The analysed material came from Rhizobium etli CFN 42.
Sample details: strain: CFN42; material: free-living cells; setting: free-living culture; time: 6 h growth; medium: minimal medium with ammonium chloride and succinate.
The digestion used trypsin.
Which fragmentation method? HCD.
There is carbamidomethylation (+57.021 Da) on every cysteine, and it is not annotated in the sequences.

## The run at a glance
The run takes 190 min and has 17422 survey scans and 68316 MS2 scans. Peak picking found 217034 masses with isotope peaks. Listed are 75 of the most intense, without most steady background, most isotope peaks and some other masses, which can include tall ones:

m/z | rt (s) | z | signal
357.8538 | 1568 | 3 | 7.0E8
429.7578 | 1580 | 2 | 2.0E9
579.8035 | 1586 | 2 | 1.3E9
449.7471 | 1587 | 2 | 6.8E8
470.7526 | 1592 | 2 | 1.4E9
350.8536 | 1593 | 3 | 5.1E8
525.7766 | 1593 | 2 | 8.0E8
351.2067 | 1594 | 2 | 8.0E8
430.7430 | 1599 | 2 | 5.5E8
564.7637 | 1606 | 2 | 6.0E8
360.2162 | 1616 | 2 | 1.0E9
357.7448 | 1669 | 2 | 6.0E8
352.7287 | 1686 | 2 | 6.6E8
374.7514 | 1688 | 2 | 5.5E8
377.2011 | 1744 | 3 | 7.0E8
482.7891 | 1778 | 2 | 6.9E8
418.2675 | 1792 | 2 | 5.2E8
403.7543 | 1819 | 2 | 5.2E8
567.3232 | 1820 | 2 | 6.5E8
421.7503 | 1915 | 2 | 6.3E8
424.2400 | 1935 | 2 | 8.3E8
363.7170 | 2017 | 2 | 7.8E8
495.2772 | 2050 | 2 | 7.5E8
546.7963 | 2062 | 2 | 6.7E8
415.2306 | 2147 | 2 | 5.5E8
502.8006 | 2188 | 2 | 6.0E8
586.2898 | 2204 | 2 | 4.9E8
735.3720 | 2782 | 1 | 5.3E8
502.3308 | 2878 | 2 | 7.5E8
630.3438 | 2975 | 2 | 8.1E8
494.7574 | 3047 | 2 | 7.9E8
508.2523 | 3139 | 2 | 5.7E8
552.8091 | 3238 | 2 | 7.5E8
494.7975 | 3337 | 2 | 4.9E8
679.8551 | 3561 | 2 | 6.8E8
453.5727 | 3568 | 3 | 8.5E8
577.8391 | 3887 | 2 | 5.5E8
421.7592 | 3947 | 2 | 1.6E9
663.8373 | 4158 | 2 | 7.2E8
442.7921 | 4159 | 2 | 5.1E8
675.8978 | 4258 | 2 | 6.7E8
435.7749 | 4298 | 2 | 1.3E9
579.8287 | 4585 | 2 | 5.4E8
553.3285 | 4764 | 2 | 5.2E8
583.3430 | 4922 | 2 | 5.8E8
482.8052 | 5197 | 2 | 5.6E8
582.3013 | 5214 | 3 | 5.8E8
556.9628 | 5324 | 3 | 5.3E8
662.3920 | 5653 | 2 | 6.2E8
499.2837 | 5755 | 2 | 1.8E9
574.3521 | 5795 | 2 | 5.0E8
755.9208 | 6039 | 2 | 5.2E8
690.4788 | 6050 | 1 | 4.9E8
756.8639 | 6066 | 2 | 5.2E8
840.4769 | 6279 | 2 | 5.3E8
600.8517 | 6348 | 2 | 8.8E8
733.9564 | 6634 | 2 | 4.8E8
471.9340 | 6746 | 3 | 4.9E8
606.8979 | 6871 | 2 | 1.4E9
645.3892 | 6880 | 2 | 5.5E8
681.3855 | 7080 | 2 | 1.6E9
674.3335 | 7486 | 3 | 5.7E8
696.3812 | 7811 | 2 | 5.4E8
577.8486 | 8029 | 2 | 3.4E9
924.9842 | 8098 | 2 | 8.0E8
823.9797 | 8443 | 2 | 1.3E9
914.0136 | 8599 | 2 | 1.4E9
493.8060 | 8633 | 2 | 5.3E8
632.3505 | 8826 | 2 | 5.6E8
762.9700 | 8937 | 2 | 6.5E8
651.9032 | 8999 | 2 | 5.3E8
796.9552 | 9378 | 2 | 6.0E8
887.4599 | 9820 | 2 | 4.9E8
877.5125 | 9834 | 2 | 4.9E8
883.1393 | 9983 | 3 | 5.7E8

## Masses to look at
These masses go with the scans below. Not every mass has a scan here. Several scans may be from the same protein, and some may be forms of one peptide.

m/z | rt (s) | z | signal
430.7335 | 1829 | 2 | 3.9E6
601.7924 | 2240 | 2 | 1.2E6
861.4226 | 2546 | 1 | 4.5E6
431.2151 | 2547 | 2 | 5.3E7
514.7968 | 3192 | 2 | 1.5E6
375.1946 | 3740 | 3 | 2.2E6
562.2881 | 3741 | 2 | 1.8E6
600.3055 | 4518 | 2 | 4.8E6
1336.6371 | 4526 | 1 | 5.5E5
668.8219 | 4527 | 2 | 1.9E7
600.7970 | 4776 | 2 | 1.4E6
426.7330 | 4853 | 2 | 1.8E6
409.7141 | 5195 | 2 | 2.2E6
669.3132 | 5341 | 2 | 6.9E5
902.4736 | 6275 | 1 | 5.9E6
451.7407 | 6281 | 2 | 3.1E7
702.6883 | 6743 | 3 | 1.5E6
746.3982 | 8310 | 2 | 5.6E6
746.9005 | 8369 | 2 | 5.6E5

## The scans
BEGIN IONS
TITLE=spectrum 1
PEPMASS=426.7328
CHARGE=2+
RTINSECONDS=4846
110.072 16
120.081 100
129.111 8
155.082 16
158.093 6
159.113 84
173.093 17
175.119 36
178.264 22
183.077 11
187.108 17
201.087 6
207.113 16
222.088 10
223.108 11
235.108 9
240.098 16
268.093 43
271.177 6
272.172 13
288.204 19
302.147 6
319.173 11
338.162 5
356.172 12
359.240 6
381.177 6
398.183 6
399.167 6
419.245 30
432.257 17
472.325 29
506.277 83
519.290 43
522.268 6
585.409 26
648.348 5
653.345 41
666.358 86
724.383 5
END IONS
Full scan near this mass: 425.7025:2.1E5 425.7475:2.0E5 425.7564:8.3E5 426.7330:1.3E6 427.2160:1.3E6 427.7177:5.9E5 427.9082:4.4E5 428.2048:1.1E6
Best candidate: SVFSLSGR (confident, 99%)
From: Hypothetical conserved protein (RHE_CH02233, Q2K823)
Assignments: imm. F (120.08), y1-17 (158.09), a2 (159.11), y1 (175.12), b2 (187.11), internal FS-28 (207.11), internal FS (235.11), y3-17 (302.15), y3 (319.17), y4 (432.26), y5 (519.29), y6-18 (648.35), y6 (666.36)

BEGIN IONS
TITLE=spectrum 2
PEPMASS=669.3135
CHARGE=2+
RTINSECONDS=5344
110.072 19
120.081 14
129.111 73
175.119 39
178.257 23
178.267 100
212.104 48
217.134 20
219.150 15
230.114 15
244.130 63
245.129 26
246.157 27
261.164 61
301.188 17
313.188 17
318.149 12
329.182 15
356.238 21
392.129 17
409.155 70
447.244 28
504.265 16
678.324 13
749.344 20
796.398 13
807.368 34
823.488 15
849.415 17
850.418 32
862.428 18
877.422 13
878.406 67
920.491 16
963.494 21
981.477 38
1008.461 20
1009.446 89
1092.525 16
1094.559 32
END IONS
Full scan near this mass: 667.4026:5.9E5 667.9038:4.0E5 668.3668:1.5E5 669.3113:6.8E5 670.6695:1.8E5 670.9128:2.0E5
Best candidate: none found

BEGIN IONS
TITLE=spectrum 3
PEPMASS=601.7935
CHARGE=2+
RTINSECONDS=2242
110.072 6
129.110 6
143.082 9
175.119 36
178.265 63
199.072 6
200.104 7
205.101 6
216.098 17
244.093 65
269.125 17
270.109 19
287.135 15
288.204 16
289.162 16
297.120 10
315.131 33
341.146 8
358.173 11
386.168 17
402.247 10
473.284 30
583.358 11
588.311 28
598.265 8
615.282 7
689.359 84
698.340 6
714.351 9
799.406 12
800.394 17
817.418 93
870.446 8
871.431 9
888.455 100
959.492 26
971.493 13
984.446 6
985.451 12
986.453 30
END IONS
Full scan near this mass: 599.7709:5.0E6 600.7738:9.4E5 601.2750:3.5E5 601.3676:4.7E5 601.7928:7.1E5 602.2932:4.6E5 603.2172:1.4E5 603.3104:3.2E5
Best candidate: GDAAAQTDAINR (confident, 99%)
From: Probable transcriptional regulator protein, LacI family (RHE_CH03414, Q2K4R5)
Assignments: internal AA (143.08), y1 (175.12), internal AQ (200.10), a3 (216.10), b3 (244.09), a4 (287.14), y2 (289.16), b4-18 (297.12), b4 (315.13), a5 (358.17), b5 (386.17), y3 (402.25), y4 (473.28), y5 (588.31), y6 (689.36), y7-18 (799.41), y7-17 (800.39), y7 (817.42), y8-18 (870.45), y8-17 (871.43), y8 (888.46), y9 (959.49)

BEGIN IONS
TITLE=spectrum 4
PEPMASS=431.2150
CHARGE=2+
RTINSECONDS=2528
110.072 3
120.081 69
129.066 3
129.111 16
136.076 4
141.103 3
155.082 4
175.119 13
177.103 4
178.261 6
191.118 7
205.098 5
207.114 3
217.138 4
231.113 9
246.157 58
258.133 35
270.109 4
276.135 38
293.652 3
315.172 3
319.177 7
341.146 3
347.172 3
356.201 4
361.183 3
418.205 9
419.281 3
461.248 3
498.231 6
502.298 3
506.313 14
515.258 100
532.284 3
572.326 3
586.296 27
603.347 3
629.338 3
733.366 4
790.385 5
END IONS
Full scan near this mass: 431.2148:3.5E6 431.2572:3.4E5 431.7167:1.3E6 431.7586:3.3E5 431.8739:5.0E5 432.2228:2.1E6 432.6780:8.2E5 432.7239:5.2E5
Best candidate: AGFAPGDAR (confident, 99%)
From: NADH-quinone oxidoreductase (nuoG1, Q2K9S6)
Assignments: imm. F (120.08), b2 (129.07), internal PG (155.08), y1 (175.12), internal GF-28 (177.10), internal GF (205.10), y2 (246.16), y5^2+ (258.13), internal PGD (270.11), b3 (276.14), y6^2+ (293.65), a4 (319.18), internal APGD (341.15), b4 (347.17), y3 (361.18), y4 (418.21), y5-17 (498.23), y5 (515.26), y6 (586.30), y7 (733.37), y8 (790.39)

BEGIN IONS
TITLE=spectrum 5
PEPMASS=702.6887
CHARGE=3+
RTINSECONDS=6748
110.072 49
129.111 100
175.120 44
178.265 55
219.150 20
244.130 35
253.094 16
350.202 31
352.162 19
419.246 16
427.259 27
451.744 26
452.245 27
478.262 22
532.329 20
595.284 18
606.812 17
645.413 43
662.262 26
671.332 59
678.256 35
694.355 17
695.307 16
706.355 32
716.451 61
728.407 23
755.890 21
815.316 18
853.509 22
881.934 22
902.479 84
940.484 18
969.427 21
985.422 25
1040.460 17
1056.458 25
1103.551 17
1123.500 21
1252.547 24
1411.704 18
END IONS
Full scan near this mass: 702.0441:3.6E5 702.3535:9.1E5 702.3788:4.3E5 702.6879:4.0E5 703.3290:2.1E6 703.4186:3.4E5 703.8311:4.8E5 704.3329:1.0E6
Best candidate: SGVVDHVAENDEHALLLMR with an M+1 precursor (confident, 99%)
From: Methylcrotonoyl-CoA carboxylase non-biotinylated subunit protein (mccA, Q2K1A9)
Assignments: imm. H (110.07), y1 (175.12), b3 (244.13), internal DH (253.09), internal VDH (352.16), y3 (419.25), y7^2+ (427.26), y4 (532.33), b6 (595.28), y5 (645.41), b7 (694.36), b13^2+ (695.31), y12^2+ (706.36), y6 (716.45), y13^2+ (755.89), y7 (853.51), y15^2+ (881.93), b11 (1123.50), b12 (1252.55), y12 (1411.70)

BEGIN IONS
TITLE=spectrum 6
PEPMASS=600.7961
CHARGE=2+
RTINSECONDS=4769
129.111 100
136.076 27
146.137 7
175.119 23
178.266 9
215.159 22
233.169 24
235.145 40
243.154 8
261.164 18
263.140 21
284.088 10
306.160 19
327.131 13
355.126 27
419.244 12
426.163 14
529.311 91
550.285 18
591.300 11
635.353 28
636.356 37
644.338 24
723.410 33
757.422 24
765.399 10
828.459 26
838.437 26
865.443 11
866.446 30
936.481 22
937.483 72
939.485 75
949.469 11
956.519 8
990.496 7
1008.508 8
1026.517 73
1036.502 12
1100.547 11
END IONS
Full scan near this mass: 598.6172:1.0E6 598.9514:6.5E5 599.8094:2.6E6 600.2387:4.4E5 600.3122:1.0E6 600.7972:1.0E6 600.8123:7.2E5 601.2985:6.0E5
Best candidate: Q[Deamidated]DGAALDPSLGR (confident, 99%)
From: NADH-quinone oxidoreductase (nuoG1, Q2K9S6)
Assignments: y1 (175.12), b3-18 (284.09), b4-18 (355.13), b5-18 (426.16), y5 (529.31), y6 (644.34), y7 (757.42), y8 (828.46), y10-17 (939.49), y10 (956.52)

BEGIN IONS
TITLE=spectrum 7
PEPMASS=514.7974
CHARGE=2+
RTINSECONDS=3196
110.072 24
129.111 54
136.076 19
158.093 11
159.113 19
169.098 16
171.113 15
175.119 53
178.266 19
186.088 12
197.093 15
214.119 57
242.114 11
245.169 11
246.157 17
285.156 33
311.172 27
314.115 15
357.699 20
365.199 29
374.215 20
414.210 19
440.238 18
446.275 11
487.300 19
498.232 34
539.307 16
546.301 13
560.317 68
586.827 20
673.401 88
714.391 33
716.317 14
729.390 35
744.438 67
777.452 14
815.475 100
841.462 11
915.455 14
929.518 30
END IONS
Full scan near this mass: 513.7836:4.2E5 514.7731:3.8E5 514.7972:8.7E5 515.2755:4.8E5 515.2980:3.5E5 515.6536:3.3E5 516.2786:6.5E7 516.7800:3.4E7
Best candidate: VNAAINATVR (confident, 99%)
From: Hypothetical conserved protein (RHE_CH02233, Q2K823)
Assignments: y1-17 (158.09), y1 (175.12), internal NA (186.09), b2-17 (197.09), b2 (214.12), b3 (285.16), y4 (446.28), y5 (560.32), y6 (673.40), y7 (744.44), y8 (815.48), y9 (929.52)

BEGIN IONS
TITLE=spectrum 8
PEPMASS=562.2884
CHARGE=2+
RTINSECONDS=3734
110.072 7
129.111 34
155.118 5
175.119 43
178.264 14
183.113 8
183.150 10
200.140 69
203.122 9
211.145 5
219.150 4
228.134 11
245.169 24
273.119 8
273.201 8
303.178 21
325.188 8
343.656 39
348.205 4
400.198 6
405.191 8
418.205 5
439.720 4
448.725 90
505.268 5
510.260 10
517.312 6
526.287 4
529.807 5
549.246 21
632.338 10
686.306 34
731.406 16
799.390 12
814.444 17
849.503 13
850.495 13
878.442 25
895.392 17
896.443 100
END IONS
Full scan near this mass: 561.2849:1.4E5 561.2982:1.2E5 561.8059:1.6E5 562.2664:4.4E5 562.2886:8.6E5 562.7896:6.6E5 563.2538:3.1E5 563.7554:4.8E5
Best candidate: NLPLHMDGAR (confident, 99%)
From: L-threonine aldolase (RHE_CH03568, Q2K4B2)
Assignments: imm. H (110.07), y1 (175.12), internal LP-28 (183.15), a2 (200.14), internal LP (211.15), b2 (228.13), y3 (303.18), b3 (325.19), y6^2+ (343.66), internal PLH (348.21), y7^2+ (400.20), y4 (418.21), y8^2+ (448.73), y9^2+ (505.27), y5 (549.25), y6 (686.31), y7 (799.39), y8 (896.44)

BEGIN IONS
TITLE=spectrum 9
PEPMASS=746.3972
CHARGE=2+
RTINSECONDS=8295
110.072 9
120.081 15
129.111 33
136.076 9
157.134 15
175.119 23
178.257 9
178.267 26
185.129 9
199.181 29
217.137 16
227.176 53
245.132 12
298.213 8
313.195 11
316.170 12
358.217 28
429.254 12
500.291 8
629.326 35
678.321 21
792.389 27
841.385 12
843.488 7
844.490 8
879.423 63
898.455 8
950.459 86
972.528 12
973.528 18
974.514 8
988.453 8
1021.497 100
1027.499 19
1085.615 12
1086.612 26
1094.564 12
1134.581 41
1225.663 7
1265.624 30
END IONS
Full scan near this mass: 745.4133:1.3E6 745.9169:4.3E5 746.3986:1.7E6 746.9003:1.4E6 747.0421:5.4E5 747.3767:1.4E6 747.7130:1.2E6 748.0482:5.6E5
Best candidate: LLMLAASYPEVER (confident, 99%)
From: Murein endopeptidase protein (mepA, Q2KDT7)
Assignments: imm. Y (136.08), internal LA-28 (157.13), y1 (175.12), internal LA (185.13), a2 (199.18), internal LM-28 (217.14), b2 (227.18), internal LM (245.13), internal MLA (316.17), b3 (358.22), internal LMLA (429.25), y5 (629.33), y6 (792.39), y7 (879.42), y8 (950.46), y9 (1021.50), y10 (1134.58), y11 (1265.62)

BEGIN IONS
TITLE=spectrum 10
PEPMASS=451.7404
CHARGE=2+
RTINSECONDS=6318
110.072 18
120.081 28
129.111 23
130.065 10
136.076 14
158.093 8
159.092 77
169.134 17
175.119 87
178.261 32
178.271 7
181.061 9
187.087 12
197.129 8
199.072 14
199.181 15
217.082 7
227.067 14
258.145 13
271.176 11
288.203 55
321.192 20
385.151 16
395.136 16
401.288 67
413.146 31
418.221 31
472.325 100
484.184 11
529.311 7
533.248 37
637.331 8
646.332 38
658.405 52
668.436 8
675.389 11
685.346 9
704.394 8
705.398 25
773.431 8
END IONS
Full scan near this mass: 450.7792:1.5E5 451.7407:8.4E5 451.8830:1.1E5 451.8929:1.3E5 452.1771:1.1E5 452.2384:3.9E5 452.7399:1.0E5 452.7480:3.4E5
Best candidate: EDWAIIR (confident, 99%)
From: NADH-quinone oxidoreductase (nuoG1, Q2K9S6)
Assignments: y1-17 (158.09), imm. W (159.09), y1 (175.12), a2 (217.08), b2-18 (227.07), y2-17 (271.18), y2 (288.20), y5-17^2+ (321.19), y3 (401.29), b3-18 (413.15), y4 (472.33), b4-18 (484.18), y5 (658.41), y6 (773.43)

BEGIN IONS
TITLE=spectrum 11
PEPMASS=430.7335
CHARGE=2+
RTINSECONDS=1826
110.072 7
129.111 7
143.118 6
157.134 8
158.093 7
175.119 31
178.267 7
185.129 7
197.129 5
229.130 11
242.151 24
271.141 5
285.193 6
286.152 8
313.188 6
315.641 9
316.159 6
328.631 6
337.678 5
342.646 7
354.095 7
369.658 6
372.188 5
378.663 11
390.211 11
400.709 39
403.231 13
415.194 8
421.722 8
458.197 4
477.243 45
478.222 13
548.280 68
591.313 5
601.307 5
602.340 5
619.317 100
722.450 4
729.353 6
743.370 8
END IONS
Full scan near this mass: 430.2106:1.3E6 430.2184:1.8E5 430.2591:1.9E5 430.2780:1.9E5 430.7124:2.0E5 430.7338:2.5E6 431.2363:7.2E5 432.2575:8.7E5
Best candidate: AGIAASSAGR (confident, 99%)
From: L-threonine aldolase (RHE_CH03568, Q2K4B2)
Assignments: internal IA-28 (157.13), y1-17 (158.09), y1 (175.12), internal IA (185.13), b3 (242.15), a4 (285.19), y3-17 (286.15), b4 (313.19), y4 (390.21), y5 (477.24), y6 (548.28), y7-18 (601.31), y7 (619.32)

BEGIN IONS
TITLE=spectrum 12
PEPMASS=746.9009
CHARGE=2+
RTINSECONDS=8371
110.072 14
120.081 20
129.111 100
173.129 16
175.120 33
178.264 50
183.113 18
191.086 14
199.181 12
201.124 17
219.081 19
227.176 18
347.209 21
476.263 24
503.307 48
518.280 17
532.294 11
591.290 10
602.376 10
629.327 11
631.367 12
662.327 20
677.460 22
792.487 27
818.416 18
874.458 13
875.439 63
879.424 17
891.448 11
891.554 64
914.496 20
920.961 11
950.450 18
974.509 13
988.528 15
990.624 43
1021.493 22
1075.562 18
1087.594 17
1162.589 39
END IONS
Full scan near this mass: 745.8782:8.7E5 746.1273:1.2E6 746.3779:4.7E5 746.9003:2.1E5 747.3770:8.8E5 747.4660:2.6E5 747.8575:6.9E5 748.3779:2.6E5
Best candidate: LLMLAASYPEVER with an M+1 precursor (probable, 85%)
From: Murein endopeptidase protein (mepA, Q2KDT7)
Assignments: y1 (175.12), a2 (199.18), b2 (227.18), y5 (629.33), y7 (879.42), y9 (1021.49)

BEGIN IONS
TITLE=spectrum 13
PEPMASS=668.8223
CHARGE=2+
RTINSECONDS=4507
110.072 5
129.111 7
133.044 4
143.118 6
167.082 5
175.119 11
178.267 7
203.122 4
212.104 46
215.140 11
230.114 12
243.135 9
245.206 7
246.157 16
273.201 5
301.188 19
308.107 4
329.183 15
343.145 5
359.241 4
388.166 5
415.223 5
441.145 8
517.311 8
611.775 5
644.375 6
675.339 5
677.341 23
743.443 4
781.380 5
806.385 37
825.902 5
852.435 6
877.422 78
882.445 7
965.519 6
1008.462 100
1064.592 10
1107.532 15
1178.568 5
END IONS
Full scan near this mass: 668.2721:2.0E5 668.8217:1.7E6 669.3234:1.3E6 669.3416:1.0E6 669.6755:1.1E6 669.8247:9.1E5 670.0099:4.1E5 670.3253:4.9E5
Best candidate: ASAVMAECSALAR (confident, 99%)
From: NADH-quinone oxidoreductase (nuoG1, Q2K9S6)
Assignments: imm. C(cam) (133.04), y1 (175.12), b3-18 (212.10), b3 (230.11), y2 (246.16), a4 (301.19), b4 (329.18), y3 (359.24), y5 (517.31), y6 (677.34), y7 (806.39), y8 (877.42), y9 (1008.46), y10 (1107.53), y11 (1178.57)

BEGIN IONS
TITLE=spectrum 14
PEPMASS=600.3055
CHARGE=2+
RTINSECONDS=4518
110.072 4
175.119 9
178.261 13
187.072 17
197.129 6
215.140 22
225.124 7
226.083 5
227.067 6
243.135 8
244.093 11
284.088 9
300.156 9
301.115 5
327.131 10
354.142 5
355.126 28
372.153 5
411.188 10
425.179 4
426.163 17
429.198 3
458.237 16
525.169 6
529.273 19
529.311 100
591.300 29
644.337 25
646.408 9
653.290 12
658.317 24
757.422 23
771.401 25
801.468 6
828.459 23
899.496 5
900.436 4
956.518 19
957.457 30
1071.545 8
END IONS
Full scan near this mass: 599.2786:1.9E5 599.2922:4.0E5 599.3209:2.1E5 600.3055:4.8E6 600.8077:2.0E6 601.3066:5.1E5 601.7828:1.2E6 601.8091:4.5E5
Compared with scan 6, the neutral mass is about 0.98 Da lighter. The peaks in common include that scan's y1, y5, y6, y7, y8 and y10.
Best candidate: QDGAALDPSLGR (confident, 99%)
From: NADH-quinone oxidoreductase (nuoG1, Q2K9S6)
Assignments: y1 (175.12), b2-18 (226.08), b2-17 (227.07), b2 (244.09), b3-17 (284.09), b3 (301.12), b4-18 (354.14), b4-17 (355.13), b4 (372.15), b5-18 (425.18), b5-17 (426.16), y5 (529.31), parent-18^2+ (591.30), y6 (644.34), b7-18 (653.29), y7 (757.42), y8 (828.46), y9 (899.50), y10 (956.52), y11 (1071.55)
Probably mixed in: ELGELEAGPER/2 at m/z 600.30, with b2 (243.14), b3 (300.16), b4 (429.20), y4 (458.24), y5 (529.27), y6 (658.32), y7 (771.40)

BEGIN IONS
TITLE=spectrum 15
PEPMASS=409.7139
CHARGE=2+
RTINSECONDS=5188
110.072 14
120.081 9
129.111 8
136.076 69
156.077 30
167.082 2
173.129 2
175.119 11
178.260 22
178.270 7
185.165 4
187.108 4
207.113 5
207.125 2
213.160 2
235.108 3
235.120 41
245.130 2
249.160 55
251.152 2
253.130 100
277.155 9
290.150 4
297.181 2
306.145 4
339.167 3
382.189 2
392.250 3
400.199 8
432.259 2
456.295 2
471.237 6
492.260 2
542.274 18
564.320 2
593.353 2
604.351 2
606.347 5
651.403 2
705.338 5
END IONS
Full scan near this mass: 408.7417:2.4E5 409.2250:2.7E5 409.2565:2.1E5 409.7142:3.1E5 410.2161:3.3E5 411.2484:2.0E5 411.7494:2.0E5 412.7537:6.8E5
Best candidate: LYAAFPH (confident, 99%)
From: NADH-quinone oxidoreductase (nuoG1, Q2K9S6)
Assignments: imm. H (110.07), imm. F (120.08), imm. Y (136.08), y1 (156.08), internal YA-28 (207.11), internal YA (235.11), y2-18 (235.12), internal FP (245.13), a2 (249.16), y2 (253.13), b2 (277.16), internal AAF (290.15), internal YAA (306.15), y3-18 (382.19), y3 (400.20), y4 (471.24), y5 (542.27), y6 (705.34)

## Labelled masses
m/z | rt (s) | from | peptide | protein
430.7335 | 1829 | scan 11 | AGIAASSAGR | L-threonine aldolase (Q2K4B2)
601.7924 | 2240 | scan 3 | GDAAAQTDAINR | Probable transcriptional regulator protein, LacI family (Q2K4R5)
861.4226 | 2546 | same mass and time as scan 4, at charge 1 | AGFAPGDAR | nuoG1
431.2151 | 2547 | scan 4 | AGFAPGDAR | nuoG1
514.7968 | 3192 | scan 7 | VNAAINATVR | Hypothetical conserved protein (Q2K823)
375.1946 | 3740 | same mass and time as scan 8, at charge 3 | NLPLHMDGAR | L-threonine aldolase (Q2K4B2)
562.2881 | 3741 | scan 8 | NLPLHMDGAR | L-threonine aldolase (Q2K4B2)
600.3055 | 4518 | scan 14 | QDGAALDPSLGR | nuoG1
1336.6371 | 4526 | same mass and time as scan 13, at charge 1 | ASAVMAECSALAR | nuoG1
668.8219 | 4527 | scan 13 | ASAVMAECSALAR | nuoG1
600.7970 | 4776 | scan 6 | Q[Deamidated]DGAALDPSLGR | nuoG1
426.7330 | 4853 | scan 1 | SVFSLSGR | Hypothetical conserved protein (Q2K823)
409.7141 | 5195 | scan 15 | LYAAFPH | nuoG1
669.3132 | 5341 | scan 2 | unknown | -
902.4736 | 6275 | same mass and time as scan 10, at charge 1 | EDWAIIR | nuoG1
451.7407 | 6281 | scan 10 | EDWAIIR | nuoG1
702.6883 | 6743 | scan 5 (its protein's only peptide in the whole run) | SGVVDHVAENDEHALLLMR with an M+1 precursor | mccA (rests on one peptide)
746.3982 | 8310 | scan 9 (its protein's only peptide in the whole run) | LLMLAASYPEVER | mepA (rests on one peptide)
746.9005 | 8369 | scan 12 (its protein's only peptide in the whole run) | LLMLAASYPEVER with an M+1 precursor | mepA (rests on one peptide)

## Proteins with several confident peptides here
- Scans 1 and 7: 2 peptides of Hypothetical conserved protein (RHE_CH02233, Q2K823). These scans cover residues 59-68 and 143-150 of its 152 residues.
- Scans 4, 6, 10, 13, 14 and 15: 5 peptides of NADH-quinone oxidoreductase (nuoG1, Q2K9S6). These scans cover residues 348-359, 584-599, 621-627 and 673-685 of its 693 residues.
- Scans 8 and 11: 2 peptides of L-threonine aldolase (RHE_CH03568, Q2K4B2). These scans cover residues 165-174 and 270-279 of its 350 residues.